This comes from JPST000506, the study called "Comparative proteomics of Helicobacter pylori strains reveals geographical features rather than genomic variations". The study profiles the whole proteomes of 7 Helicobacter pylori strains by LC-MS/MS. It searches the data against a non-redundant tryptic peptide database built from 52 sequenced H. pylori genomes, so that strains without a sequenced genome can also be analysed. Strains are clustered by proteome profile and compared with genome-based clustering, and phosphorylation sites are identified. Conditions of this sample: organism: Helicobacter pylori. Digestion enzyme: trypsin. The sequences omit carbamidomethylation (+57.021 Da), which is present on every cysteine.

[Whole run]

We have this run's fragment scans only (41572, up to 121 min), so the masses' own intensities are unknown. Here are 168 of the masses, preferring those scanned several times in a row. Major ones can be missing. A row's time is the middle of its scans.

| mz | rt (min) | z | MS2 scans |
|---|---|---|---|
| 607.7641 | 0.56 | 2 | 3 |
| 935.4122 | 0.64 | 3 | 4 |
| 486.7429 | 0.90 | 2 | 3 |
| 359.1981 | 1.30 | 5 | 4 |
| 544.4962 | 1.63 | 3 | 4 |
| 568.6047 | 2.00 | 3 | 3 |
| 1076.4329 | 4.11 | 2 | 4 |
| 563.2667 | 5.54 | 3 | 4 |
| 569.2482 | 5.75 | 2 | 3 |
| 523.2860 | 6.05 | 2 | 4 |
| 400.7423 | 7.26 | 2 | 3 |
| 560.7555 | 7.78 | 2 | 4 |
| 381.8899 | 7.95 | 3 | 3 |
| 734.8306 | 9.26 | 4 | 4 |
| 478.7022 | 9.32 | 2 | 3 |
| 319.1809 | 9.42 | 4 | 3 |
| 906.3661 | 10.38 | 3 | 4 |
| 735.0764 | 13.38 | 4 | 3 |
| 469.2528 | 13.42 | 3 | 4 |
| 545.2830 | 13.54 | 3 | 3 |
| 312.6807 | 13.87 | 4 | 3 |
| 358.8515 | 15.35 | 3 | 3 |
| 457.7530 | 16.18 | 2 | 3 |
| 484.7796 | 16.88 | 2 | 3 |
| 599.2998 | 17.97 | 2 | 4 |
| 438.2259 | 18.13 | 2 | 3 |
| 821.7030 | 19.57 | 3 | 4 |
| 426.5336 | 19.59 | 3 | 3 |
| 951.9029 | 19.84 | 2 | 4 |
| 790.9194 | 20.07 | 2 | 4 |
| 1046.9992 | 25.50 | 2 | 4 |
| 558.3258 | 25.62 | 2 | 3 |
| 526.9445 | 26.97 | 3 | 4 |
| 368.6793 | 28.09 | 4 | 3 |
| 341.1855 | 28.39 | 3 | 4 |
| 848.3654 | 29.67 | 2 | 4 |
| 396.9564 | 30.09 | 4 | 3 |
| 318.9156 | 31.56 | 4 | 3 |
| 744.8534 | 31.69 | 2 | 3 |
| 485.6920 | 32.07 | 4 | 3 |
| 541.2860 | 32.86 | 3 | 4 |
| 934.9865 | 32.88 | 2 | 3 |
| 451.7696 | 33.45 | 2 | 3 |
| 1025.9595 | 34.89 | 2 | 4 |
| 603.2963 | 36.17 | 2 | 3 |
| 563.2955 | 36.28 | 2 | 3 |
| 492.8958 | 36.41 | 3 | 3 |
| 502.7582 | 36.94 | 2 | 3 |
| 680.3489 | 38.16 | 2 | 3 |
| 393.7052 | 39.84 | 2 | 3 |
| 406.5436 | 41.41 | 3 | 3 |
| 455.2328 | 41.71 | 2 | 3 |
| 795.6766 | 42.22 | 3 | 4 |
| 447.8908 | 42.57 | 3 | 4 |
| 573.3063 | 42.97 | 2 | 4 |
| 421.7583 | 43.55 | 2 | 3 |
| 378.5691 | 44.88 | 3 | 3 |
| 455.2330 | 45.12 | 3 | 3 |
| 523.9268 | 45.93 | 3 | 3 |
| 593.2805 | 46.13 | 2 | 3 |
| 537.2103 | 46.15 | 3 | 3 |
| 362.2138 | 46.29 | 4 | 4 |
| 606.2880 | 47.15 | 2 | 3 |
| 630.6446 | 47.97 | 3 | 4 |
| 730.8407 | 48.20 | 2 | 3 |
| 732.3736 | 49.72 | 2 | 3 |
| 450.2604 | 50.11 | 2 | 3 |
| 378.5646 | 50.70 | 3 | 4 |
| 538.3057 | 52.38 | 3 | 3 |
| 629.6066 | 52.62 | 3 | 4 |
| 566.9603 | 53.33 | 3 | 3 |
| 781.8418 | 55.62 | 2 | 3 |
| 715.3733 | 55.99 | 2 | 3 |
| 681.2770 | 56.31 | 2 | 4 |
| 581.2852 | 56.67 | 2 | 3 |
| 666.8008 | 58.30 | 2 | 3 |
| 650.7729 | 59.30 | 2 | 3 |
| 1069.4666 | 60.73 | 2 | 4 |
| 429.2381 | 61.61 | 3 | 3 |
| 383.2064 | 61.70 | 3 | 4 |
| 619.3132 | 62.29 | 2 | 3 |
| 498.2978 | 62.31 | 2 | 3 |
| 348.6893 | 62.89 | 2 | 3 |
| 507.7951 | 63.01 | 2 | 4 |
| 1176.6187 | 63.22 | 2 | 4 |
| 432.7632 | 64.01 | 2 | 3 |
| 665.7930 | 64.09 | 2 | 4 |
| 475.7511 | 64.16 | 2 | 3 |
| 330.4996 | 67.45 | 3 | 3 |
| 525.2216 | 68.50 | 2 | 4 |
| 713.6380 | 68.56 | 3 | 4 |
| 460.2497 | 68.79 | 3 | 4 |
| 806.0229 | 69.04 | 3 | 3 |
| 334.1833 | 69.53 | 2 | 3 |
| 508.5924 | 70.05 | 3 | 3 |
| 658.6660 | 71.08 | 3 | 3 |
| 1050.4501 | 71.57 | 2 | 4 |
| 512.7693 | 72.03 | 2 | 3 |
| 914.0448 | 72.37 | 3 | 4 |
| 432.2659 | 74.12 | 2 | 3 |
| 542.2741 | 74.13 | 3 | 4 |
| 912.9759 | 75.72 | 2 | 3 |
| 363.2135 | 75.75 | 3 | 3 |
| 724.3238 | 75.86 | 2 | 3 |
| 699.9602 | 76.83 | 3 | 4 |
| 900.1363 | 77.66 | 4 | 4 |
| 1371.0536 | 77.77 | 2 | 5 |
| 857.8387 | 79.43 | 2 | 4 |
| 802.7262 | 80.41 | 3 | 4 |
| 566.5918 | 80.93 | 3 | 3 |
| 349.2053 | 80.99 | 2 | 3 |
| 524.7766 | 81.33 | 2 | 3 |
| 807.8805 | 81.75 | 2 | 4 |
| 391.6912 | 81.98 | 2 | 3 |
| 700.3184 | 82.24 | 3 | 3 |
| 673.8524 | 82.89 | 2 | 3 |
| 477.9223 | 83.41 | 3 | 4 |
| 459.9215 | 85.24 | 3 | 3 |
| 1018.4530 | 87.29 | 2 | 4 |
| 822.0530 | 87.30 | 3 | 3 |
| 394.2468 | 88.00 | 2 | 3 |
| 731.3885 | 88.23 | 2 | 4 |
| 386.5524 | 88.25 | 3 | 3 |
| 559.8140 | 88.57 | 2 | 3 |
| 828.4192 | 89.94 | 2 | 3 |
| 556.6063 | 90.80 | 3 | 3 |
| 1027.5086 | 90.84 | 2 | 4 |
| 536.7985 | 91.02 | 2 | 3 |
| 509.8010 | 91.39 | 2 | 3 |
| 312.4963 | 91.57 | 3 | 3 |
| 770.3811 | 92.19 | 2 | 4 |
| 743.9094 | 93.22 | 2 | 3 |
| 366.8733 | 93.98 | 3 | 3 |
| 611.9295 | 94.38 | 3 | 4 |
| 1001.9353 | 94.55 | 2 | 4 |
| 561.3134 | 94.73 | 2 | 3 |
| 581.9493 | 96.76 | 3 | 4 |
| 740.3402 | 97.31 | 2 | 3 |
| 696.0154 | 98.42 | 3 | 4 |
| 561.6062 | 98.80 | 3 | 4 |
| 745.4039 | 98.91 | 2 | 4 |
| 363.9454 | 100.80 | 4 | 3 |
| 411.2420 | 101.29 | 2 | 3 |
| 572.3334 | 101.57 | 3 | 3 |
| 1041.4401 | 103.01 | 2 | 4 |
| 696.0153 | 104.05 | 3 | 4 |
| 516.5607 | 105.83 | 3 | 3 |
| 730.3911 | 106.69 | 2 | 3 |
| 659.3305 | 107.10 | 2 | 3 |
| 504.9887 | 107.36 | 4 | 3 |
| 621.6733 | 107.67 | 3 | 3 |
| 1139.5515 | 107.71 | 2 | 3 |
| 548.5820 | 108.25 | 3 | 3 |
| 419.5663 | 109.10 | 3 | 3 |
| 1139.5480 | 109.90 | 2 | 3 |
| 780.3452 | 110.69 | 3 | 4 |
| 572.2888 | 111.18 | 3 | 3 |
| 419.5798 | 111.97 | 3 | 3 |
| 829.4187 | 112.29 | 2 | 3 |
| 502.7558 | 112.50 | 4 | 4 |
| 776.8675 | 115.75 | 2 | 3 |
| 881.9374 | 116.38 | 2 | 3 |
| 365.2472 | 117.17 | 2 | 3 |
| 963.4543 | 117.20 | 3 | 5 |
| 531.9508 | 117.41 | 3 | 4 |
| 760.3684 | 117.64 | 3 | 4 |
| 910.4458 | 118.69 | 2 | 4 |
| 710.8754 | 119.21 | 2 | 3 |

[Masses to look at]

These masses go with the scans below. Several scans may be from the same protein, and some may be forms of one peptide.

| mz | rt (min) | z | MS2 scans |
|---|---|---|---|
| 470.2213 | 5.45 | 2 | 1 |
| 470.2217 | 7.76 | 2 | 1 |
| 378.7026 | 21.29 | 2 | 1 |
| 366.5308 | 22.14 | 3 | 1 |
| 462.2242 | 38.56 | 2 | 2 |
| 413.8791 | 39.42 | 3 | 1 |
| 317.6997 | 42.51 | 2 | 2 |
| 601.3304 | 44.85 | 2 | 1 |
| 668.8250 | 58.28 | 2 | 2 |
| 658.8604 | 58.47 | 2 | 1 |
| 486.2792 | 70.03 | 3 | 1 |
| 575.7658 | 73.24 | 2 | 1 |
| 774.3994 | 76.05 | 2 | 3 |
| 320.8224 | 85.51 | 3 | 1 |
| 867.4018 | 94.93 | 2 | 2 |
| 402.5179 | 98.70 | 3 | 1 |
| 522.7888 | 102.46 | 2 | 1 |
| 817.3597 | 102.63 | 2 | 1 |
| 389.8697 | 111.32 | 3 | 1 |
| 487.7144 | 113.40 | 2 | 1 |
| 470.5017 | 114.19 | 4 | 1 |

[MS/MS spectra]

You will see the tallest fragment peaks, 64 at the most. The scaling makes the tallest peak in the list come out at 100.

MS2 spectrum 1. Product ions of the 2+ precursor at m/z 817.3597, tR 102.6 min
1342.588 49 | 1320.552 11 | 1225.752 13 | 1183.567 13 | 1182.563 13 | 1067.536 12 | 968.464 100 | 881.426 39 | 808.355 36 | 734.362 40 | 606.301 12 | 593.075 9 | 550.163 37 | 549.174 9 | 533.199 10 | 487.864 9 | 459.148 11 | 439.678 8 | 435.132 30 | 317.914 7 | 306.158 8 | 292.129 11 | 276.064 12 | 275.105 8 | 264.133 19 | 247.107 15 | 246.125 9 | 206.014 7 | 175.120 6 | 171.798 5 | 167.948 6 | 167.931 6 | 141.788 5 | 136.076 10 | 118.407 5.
ID: QYCDVSFQTQAMR (prob. 0.99)
Peak labels: 136.08 immonium Y | 175.12 y1 | 264.13 a2 | 275.11 b2-NH3 | 276.06 internal-CD | 292.13 b2 | 306.16 y2 | 435.13 b3-NH3 | 549.17 b4-H2O | 550.16 b4-NH3 | 606.30 y5 | 734.36 y6 | 808.36 precursor-H2O 2+ | 881.43 y7 | 968.46 y8 | 1067.54 y9 | 1182.56 y10 | 1183.57 y10 iso1 | 1342.59 y11

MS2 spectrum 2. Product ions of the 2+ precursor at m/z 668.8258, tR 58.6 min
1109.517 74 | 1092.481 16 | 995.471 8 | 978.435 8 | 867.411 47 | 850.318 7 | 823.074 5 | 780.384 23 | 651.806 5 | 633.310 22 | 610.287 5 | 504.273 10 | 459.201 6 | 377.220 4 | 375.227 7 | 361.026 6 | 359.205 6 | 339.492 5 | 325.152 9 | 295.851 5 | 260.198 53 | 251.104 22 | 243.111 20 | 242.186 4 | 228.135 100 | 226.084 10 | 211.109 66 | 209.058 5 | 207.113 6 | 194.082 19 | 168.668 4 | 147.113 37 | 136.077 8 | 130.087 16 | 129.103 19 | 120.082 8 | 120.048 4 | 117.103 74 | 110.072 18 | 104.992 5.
ID: VQNQSFEEDLK (prob. 0.99)
Peak labels: 120.08 immonium F | 129.10 y1-H2O | 130.09 y1-NH3 | 147.11 y1 | 211.11 b2-NH3 | 228.14 b2 | 242.19 y2-H2O | 243.11 internal-QN | 260.20 y2 | 325.15 b3-NH3 | 375.23 y3 | 504.27 y4 | 610.29 y10-H2O 2+ | 633.31 y5 | 780.38 y6 | 867.41 y7 | 978.44 y8-NH3 | 995.47 y8 | 1092.48 y9-NH3 | 1109.52 y9

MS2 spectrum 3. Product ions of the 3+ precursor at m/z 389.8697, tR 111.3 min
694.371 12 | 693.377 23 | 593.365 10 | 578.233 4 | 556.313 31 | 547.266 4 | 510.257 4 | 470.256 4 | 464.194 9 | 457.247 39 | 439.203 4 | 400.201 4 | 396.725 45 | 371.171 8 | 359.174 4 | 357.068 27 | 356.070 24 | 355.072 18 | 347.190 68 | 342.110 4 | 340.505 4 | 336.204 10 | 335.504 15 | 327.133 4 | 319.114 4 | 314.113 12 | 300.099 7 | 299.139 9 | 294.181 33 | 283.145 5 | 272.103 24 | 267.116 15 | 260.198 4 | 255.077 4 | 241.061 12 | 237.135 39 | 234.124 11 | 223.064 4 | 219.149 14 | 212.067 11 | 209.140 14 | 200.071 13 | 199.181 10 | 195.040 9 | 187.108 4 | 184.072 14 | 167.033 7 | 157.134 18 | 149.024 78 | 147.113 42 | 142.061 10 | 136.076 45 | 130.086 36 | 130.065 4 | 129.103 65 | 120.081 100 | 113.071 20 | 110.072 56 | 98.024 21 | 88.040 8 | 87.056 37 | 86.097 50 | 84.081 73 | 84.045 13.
ID: NNFVHVYFK (prob. 0.99)
Peak labels: 84.08 immonium K-NH3 | 87.06 a1 | 110.07 immonium H | 120.08 immonium F | 129.10 y1-H2O | 130.09 y1-NH3 | 136.08 immonium Y | 147.11 y1 | 209.14 internal-VH-CO | 212.07 b2-NH3 | 237.14 internal-VH | 294.18 y2 | 336.20 internal-VHV | 347.19 y5 2+ | 396.73 y6 2+ | 400.20 internal-HVY | 457.25 y3 | 470.26 y7 2+ | 547.27 internal-HVYF | 556.31 y4 | 693.38 y5

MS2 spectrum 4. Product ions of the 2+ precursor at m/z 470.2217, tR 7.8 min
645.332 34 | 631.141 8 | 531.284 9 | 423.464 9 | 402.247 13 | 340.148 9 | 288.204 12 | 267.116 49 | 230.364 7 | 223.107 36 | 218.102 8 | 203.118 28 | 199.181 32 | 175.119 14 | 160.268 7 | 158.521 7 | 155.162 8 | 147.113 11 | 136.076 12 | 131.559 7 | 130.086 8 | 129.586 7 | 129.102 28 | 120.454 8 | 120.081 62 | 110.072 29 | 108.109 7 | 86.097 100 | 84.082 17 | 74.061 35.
ID: M[+15.9949]FNENIR (prob. 0.99)
Peak labels: 86.10 immonium L/I | 120.08 immonium F | 175.12 y1 | 267.12 a2 | 288.20 y2 | 402.25 y3 | 645.33 y5

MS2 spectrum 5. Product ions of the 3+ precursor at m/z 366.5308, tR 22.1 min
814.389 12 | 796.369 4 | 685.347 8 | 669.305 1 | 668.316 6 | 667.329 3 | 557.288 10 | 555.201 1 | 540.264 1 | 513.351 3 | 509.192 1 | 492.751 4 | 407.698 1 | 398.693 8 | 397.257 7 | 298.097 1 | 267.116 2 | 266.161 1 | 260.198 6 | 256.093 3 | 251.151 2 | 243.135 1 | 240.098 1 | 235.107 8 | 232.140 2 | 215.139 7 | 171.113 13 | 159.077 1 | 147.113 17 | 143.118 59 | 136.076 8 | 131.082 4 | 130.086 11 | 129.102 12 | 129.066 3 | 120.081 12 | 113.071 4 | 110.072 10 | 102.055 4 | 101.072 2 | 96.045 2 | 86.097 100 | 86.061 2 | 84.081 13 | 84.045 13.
ID: LGLEQCHLK (prob. 0.99)
Peak labels: 84.05 immonium E-H2O | 84.08 immonium K-NH3 | 86.10 immonium L/I | 101.07 immonium Q | 102.06 immonium E | 110.07 immonium H | 129.10 y1-H2O | 130.09 y1-NH3 | 143.12 a2 | 147.11 y1 | 171.11 b2 | 215.14 internal-LE-CO | 243.14 internal-LE | 251.15 internal-HL | 260.20 y2 | 298.10 internal-CH | 397.26 y3 | 398.69 y6-H2O 2+ | 407.70 y6 2+ | 492.75 y8 2+ | 540.26 y4-NH3 | 555.20 internal-EQCH | 557.29 y4 | 668.32 y5-NH3 | 685.35 y5 | 814.39 y6

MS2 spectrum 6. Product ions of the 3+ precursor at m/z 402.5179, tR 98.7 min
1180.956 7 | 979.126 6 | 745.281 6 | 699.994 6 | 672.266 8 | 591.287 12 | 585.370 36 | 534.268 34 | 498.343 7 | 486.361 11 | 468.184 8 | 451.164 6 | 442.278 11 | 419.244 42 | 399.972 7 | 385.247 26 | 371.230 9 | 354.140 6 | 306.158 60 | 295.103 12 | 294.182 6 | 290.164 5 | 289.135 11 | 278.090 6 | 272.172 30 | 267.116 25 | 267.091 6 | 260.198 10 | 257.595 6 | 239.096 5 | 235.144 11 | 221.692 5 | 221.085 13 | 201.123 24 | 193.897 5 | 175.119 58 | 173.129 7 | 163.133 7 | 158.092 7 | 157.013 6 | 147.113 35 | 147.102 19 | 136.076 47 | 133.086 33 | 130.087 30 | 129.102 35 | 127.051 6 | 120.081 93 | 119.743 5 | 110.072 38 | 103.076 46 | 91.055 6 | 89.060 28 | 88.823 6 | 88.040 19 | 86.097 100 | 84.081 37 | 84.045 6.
ID: DTHNFGDLMR (prob. 0.99)
Peak labels: 86.10 immonium L/I | 88.04 a1 | 110.07 immonium H | 120.08 immonium F | 158.09 y1-NH3 | 175.12 y1 | 289.14 y2-NH3 | 306.16 y2 | 354.14 b3 | 419.24 y3 | 451.16 b4-NH3 | 468.18 b4 | 534.27 y4 | 591.29 y5 | 672.27 b6

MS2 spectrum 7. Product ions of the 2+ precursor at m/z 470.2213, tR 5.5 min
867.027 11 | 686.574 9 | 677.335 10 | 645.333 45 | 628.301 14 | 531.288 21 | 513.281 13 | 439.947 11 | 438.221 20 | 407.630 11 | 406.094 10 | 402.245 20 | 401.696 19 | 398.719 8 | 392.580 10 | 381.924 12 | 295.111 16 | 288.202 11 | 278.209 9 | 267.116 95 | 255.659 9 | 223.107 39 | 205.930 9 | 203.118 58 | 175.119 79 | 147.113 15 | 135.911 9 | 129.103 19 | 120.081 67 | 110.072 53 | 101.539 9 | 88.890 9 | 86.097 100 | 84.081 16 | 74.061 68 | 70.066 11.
Same precursor as scan 4, but 2 min earlier. Shared peaks include scan 4's y1, y2, y3 and y5.
ID: M[+15.9949]FNENIR (prob. 0.99)
Peak labels: 86.10 immonium L/I | 120.08 immonium F | 175.12 y1 | 267.12 a2 | 288.20 y2 | 295.11 b2 | 402.25 y3 | 438.22 precursor-CH4SO 2+ | 513.28 y4-H2O | 531.29 y4 | 628.30 y5-NH3 | 645.33 y5

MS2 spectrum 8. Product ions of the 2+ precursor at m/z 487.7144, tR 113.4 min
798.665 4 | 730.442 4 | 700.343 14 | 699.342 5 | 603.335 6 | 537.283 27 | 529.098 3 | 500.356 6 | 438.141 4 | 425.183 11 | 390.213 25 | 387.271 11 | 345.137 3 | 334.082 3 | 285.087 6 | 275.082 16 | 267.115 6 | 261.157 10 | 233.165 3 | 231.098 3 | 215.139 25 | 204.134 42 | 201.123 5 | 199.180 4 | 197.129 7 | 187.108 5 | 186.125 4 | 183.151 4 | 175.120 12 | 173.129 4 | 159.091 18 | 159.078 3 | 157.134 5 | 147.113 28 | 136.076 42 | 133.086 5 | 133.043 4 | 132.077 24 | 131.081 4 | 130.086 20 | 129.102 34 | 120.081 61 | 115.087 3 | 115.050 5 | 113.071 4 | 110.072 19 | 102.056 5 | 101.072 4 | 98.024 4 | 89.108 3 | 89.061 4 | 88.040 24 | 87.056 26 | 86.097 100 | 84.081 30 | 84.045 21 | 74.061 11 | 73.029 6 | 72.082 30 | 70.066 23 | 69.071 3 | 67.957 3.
ID: NCYFWGK (prob. 0.99)
Peak labels: 84.08 immonium K-NH3 | 87.06 a1 | 120.08 immonium F | 129.10 y1-H2O | 130.09 y1-NH3 | 133.04 immonium C(cam) | 136.08 immonium Y | 147.11 y1 | 159.09 immonium W | 186.13 y2-H2O | 187.11 y2-NH3 | 204.13 y2 | 275.08 b2 | 390.21 y3 | 438.14 b3 | 537.28 y4 | 700.34 y5

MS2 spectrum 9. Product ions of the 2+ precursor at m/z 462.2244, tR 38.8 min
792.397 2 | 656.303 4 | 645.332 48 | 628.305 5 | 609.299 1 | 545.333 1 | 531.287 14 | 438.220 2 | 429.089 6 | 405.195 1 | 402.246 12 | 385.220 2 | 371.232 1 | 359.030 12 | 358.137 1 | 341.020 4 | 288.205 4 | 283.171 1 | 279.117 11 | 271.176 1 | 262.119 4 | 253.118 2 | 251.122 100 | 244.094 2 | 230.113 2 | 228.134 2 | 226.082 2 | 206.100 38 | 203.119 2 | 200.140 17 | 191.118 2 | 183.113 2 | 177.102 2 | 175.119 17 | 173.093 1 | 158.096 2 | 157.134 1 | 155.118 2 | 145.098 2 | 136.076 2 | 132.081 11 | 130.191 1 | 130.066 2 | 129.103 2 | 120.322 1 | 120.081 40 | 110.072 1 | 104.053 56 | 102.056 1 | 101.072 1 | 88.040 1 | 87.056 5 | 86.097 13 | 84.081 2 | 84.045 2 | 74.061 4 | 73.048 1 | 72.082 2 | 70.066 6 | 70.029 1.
Compared with scan 7, this peptide measures about 15.99 Da lighter. The peaks in common include scan 7's y1, y2, y3, y4 and y5. Moved by the same mass: scan 7's b2 to 279.12.
ID: MFNENIR (prob. 0.99)
Peak labels: 84.05 immonium E-H2O | 86.10 immonium L/I | 87.06 immonium N | 102.06 immonium E | 104.05 immonium M | 120.08 immonium F | 175.12 y1 | 200.14 internal-NI-CO | 226.08 internal-NE-H2O | 228.13 internal-NI | 244.09 internal-NE | 251.12 a2 | 262.12 internal-FN | 271.18 y2-NH3 | 279.12 b2 | 288.21 y2 | 358.14 internal-NEN | 385.22 y3-NH3 | 402.25 y3 | 531.29 y4 | 628.31 y5-NH3 | 645.33 y5 | 792.40 y6

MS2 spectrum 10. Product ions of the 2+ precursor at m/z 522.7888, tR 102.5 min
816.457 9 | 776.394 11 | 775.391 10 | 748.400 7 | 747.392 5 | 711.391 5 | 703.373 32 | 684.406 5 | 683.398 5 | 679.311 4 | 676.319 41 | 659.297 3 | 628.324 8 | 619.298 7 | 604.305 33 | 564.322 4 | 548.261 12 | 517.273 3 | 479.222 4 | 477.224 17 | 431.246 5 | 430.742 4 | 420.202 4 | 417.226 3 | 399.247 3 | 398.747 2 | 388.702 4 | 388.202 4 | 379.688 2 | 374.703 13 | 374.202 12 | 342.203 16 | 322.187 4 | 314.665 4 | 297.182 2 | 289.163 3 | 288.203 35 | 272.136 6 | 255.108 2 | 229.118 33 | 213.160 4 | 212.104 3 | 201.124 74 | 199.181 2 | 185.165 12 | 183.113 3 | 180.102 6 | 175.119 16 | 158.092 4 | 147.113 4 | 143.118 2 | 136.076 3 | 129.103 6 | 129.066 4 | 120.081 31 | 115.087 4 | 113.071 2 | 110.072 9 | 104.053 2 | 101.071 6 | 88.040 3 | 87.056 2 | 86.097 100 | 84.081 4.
ID: DLLVSNDIR (prob. 0.99)
Peak labels: 86.10 immonium L/I | 87.06 immonium N | 88.04 a1 | 158.09 y1-NH3 | 175.12 y1 | 185.17 internal-LV-CO | 201.12 a2 | 213.16 internal-LV | 229.12 b2 | 288.20 y2 | 342.20 b3 | 517.27 y4 | 604.31 y5 | 703.37 y6 | 816.46 y7
Apparently also in the isolation window: LM[+15.9949]RPNFIGAAGMNR/3 at m/z 521.93, with 289.16 y2 | 417.23 b3 | 420.20 y3 | 477.22 y4 | 548.26 y5 | 619.30 y6 | 628.32 b5 | 676.32 y7 | 775.39 b6

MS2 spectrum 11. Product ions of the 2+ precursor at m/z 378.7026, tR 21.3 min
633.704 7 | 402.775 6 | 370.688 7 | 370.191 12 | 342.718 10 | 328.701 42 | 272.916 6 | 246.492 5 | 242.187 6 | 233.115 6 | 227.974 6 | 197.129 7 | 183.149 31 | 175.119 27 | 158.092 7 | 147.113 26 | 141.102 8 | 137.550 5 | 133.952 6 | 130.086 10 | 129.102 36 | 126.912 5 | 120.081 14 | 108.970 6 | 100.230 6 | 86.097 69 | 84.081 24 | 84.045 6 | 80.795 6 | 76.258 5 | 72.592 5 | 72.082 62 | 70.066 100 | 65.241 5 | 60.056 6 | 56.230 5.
ID: no peptide assigned

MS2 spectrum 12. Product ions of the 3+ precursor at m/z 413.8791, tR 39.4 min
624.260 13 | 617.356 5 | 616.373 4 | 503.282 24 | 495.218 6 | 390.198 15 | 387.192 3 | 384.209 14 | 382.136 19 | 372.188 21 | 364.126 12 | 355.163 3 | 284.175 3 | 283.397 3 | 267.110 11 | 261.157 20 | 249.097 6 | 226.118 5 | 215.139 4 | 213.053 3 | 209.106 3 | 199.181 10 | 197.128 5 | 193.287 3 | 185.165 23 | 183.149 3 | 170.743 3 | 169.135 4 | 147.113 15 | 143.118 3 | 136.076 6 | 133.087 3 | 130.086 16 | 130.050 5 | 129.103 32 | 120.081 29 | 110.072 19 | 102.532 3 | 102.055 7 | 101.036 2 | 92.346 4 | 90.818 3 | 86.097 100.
ID: EHDIEIIENK (prob. 0.99)
Peak labels: 86.10 immonium L/I | 102.06 a1 | 110.07 immonium H | 129.10 y1-H2O | 130.09 y1-NH3 | 147.11 y1 | 249.10 b2-H2O | 261.16 y2 | 267.11 b2 | 364.13 b3-H2O | 372.19 y3-H2O | 382.14 b3 | 390.20 y3 | 495.22 b4 | 503.28 y4 | 616.37 y5 | 624.26 b5

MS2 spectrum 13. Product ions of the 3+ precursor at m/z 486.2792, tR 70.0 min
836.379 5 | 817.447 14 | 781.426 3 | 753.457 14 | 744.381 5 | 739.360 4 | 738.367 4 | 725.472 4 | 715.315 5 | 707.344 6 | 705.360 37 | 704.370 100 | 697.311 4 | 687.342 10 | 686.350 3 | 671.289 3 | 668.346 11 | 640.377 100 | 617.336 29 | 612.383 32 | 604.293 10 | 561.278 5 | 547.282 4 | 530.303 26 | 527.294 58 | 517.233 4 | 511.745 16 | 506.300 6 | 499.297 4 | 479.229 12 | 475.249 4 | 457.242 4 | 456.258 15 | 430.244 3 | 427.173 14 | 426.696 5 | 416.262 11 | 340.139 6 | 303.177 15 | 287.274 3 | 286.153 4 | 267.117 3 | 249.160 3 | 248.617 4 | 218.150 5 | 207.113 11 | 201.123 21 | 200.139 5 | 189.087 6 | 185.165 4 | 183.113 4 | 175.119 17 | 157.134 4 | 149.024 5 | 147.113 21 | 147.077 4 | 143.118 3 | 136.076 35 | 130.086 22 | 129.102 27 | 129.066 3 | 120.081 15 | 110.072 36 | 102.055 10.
ID: VRAEAIISSNIQR (prob. 0.99)
Peak labels: 102.06 immonium E | 175.12 y1 | 183.11 internal-IS-H2O | 201.12 internal-IS | 286.15 y2-NH3 | 303.18 y2 | 416.26 y3 | 456.26 b4 | 499.30 a5 | 527.29 b5 | 530.30 y4 | 612.38 a6 | 617.34 y5 | 640.38 b6 | 686.35 y6-H2O | 687.34 y6-NH3 | 704.37 y6 | 725.47 a7 | 753.46 b7 | 817.45 y7

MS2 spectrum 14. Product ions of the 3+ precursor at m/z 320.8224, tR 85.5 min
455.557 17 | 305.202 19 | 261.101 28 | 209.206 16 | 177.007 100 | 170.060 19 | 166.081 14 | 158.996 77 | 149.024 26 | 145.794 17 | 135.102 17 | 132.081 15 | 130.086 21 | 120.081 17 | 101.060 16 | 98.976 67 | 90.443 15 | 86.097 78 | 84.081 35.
ID: no confident match

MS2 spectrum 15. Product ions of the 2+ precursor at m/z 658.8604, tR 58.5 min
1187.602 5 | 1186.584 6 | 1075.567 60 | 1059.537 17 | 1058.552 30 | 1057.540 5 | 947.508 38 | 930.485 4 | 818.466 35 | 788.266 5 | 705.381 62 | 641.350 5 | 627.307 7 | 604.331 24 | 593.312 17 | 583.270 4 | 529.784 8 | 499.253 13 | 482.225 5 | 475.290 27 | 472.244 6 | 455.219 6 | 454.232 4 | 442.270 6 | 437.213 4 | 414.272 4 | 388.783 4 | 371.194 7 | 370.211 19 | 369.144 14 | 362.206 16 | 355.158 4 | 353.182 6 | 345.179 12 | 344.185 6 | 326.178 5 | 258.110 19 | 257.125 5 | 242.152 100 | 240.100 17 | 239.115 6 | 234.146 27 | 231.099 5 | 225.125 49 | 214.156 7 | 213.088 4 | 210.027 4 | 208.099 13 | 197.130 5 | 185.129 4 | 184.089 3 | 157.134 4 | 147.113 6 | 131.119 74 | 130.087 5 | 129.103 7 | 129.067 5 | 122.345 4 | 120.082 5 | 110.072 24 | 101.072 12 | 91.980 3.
ID: LQQEITELQSK (prob. 0.90)
Peak labels: 101.07 immonium Q | 129.10 y1-H2O | 130.09 y1-NH3 | 147.11 y1 | 213.09 internal-TE-H2O | 214.16 a2 | 225.13 b2-NH3 | 231.10 internal-TE | 234.15 y2 | 240.10 internal-QE-H2O | 242.15 b2 | 257.13 internal-QQ | 258.11 internal-QE | 344.19 y6-H2O 2+ | 345.18 y3-NH3 | 353.18 b3-NH3 | 362.21 y3 | 370.21 b3 | 371.19 internal-QEI | 472.24 internal-QEIT | 475.29 y4 | 482.23 b4-NH3 | 499.25 b4 | 593.31 y10-H2O 2+ | 604.33 y5 | 705.38 y6 | 818.47 y7 | 930.49 y8-NH3 | 947.51 y8 | 1075.57 y9

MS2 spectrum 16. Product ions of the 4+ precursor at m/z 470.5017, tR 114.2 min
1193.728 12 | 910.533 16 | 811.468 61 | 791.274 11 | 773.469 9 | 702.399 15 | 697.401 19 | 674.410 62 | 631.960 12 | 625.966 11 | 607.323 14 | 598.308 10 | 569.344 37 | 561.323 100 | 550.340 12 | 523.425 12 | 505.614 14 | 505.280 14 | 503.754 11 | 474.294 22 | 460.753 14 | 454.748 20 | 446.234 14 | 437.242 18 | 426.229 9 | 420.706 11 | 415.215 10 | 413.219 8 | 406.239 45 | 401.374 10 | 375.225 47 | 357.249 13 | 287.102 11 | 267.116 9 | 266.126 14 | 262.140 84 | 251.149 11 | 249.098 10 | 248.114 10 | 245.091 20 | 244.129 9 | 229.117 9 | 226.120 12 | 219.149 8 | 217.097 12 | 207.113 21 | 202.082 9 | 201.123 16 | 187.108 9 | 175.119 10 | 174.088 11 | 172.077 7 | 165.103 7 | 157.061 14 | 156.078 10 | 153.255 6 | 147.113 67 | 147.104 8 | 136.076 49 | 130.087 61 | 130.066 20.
ID: NSFQHQNLVHISVIDK (prob. 0.99)
Peak labels: 130.09 y1-NH3 | 147.11 y1 | 174.09 a2 | 187.11 internal-SV | 201.12 internal-IS | 202.08 b2 | 229.12 internal-ID | 244.13 y2-H2O | 251.15 internal-HI | 262.14 y2 | 266.13 internal-QH | 375.23 y3 | 406.24 y7 2+ | 474.29 y4 | 561.32 y5 | 569.34 y10 2+ | 674.41 y6 | 811.47 y7 | 910.53 y8

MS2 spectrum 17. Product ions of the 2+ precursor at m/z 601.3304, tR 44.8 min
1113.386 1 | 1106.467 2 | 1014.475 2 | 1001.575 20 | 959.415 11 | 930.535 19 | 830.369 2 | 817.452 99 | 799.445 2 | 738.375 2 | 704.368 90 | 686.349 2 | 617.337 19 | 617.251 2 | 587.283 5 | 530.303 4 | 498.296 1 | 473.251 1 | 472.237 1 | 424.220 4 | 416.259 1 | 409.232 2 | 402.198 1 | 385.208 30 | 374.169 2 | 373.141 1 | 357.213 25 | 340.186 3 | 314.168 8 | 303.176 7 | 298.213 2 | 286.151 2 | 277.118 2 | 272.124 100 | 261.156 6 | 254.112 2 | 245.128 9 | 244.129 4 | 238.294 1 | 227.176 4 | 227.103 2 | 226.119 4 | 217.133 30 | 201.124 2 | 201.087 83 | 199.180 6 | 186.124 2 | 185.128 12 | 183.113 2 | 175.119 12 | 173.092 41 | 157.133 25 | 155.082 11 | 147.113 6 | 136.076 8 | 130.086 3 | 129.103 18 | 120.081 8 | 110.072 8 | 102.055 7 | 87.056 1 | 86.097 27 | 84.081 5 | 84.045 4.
Against scan 13, the neutral mass is about 255.17 Da lighter. Recurring here: scan 13's y1, y2, y3, y4, y5, y6 and y7. Moved by the same mass: that scan's b4 to 201.09 (b2 here), b5 to 272.12 (b3 here), b6 to 385.21 (b4 here), b7 to 498.30 (b5 here).
ID: AEAIISSNIQR (prob. 0.99)
Peak labels: 84.05 immonium E-H2O | 86.10 immonium L/I | 87.06 immonium N | 102.06 immonium E | 157.13 internal-AI-CO | 173.09 a2 | 175.12 y1 | 183.11 internal-IS-H2O | 185.13 internal-AI | 199.18 internal-II-CO | 201.09 b2 | 201.12 internal-IS | 227.18 internal-II | 244.13 a3 | 254.11 b3-H2O | 272.12 b3 | 286.15 y2-NH3 | 298.21 internal-AII | 303.18 y2 | 357.21 a4 | 385.21 b4 | 402.20 internal-ISSN | 409.23 y7 2+ | 416.26 y3 | 498.30 b5 | 530.30 y4 | 617.34 y5 | 704.37 y6 | 799.45 y7-H2O | 817.45 y7 | 930.54 y8 | 1001.58 y9

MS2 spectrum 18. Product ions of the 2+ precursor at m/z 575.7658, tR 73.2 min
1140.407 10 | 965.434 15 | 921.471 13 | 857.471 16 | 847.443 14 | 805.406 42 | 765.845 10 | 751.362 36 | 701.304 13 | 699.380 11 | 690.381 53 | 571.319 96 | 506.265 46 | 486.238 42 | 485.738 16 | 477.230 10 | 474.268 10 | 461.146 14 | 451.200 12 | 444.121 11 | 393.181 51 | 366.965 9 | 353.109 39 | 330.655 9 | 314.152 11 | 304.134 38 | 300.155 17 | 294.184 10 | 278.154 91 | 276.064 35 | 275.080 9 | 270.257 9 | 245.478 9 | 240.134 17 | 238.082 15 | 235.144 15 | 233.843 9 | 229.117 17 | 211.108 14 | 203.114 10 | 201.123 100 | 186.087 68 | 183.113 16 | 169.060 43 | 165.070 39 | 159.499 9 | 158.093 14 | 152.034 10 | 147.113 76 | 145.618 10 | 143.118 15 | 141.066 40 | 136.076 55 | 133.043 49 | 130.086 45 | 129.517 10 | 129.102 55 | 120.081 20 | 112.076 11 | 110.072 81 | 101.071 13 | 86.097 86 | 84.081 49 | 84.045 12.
ID: ANCDLALDMK (prob. 0.50) / ANCDIALDMK (prob. 0.50)
The sequence fits with Ile and with Leu.
Peak labels, taking the likeliest candidate: 84.08 immonium K-NH3 | 86.10 immonium L/I | 129.10 y1-H2O | 130.09 y1-NH3 | 133.04 immonium C(cam) | 147.11 y1 | 158.09 a2 | 169.06 b2-NH3 | 186.09 b2 | 278.15 y2 | 300.16 internal-DLA | 393.18 y3 | 444.12 b4-NH3 | 461.15 b4 | 506.27 y4 | 690.38 y6 | 805.41 y7 | 965.43 y8

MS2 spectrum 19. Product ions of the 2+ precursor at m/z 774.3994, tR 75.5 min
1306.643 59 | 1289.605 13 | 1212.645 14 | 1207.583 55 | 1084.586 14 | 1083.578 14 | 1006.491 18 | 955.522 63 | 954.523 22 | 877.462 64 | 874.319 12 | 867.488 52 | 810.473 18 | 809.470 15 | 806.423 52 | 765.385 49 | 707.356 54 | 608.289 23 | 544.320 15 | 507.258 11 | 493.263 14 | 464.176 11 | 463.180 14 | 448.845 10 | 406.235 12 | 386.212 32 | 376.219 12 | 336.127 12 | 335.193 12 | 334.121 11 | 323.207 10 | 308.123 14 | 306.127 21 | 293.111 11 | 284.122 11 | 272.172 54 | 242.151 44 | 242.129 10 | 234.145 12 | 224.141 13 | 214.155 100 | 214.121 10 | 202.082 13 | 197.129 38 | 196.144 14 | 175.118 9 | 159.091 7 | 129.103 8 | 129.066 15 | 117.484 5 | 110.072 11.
ID: QIVNSEAVVDSATSK (prob. 0.99)
Peak labels: 129.10 y1-H2O | 202.08 internal-NS | 214.16 a2 | 224.14 b2-H2O | 234.15 y2 | 242.15 b2 | 323.21 b3-H2O | 335.19 y3 | 406.24 y4 | 493.26 y5 | 608.29 y6 | 707.36 y7 | 765.39 precursor-H2O 2+ | 806.42 y8 | 877.46 y9 | 1006.49 y10 | 1207.58 y12 | 1289.61 y13-NH3 | 1306.64 y13

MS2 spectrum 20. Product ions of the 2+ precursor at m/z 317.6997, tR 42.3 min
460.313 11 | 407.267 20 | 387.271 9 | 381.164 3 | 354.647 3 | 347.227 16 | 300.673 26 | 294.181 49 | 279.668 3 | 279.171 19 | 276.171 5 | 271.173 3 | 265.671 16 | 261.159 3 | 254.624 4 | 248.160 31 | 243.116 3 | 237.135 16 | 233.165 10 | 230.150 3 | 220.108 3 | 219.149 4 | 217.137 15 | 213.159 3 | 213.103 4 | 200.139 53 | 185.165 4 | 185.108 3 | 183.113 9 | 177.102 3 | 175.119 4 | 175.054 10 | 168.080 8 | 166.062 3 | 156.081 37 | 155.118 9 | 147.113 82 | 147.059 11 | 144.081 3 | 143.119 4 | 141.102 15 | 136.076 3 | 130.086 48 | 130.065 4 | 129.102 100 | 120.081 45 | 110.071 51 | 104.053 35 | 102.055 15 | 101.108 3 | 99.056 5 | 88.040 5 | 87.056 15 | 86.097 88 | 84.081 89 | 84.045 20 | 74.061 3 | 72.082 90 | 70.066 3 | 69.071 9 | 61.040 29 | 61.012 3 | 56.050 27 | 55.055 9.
ID: unknown

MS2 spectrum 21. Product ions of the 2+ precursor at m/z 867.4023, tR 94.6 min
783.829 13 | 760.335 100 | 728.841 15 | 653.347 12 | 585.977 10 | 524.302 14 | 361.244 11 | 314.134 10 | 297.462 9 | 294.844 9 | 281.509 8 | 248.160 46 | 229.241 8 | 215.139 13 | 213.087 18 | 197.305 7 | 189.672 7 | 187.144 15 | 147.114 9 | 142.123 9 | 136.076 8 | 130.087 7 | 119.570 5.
ID: ITPDTM[+15.9949]ENYEYITK (prob. 0.90)
Peak labels: 130.09 y1-NH3 | 136.08 immonium Y | 147.11 y1 | 187.14 a2 | 213.09 internal-PD | 215.14 b2 | 248.16 y2 | 314.13 internal-TPD | 361.24 y3 | 524.30 y4 | 653.35 y5 | 760.34 y12 2+

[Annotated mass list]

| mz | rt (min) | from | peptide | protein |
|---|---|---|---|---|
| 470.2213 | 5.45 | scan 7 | M[+15.9949]FNENIR | Cag pathogenicity island protein (A0ABD4B454) |
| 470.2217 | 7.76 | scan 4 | M[+15.9949]FNENIR | Cag pathogenicity island protein (A0ABD4B454) |
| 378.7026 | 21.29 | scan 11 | unlabelled | - |
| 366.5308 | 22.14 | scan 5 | LGLEQCHLK | Cytosine-specific methyltransferase (A0AAW8XF48) |
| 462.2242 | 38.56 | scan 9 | MFNENIR | Cag pathogenicity island protein (A0ABD4B454) |
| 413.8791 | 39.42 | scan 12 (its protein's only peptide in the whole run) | EHDIEIIENK | flhB (rests on one peptide) |
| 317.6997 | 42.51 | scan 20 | unlabelled | - |
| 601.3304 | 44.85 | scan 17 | AEAIISSNIQR | Cag pathogenicity island protein (A0ABD4B454) |
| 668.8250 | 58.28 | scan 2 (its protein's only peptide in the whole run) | VQNQSFEEDLK | O-antigen ligase family protein (A0A7Z6X6W9) (rests on one peptide) |
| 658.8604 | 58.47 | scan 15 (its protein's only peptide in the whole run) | LQQEITELQSK | Septum formation initiator (A0A0J8H7L8) (rests on one peptide) |
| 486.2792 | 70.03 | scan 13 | VRAEAIISSNIQR | Cag pathogenicity island protein (A0ABD4B454) |
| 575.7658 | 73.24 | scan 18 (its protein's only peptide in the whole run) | ANCDLALDMK (I or L uncertain) | hsdS4/5 (rests on one peptide) |
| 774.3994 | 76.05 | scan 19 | QIVNSEAVVDSATSK | Cag pathogenicity island protein (A0ABD4B454) |
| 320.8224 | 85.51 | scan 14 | unlabelled | - |
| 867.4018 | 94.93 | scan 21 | ITPDTM[+15.9949]ENYEYITK | Cag pathogenicity island protein (A0ABD4B454) |
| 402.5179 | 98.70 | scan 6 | DTHNFGDLMR | Cytosine-specific methyltransferase (A0AAW8XF48) |
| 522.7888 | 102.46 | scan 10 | DLLVSNDIR | Uncharacterized protein (A0A3N5CIB8) |
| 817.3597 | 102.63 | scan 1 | QYCDVSFQTQAMR | Cag pathogenicity island protein (A0ABD4B454) |
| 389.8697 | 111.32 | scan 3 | NNFVHVYFK | Uncharacterized protein (A0A3N5CIB8) |
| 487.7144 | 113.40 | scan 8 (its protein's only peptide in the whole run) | NCYFWGK | Methyltransferase (A0A2A6XE98) (rests on one peptide) |
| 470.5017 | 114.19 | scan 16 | NSFQHQNLVHISVIDK | Uncharacterized protein (A0A3N5CIB8) |

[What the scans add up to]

- Scans 1, 4, 7, 9, 13, 17, 19 and 21: 6 peptides of Cag pathogenicity island protein (AM496_07585, A0ABD4B454). These scans cover residues 86-100, 122-141, 147-159 and 178-191 of its 252 residues.
- Scans 3, 10 and 16: 3 peptides of Uncharacterized protein (EGW01_07410, A0A3N5CIB8). These scans cover residues 176-184, 286-294 and 588-603 of its 825 residues.
- Scans 5 and 6: 2 peptides of Cytosine-specific methyltransferase (RGC53_06595, A0AAW8XF48). These scans cover residues 18-26 and 47-56 of its 318 residues.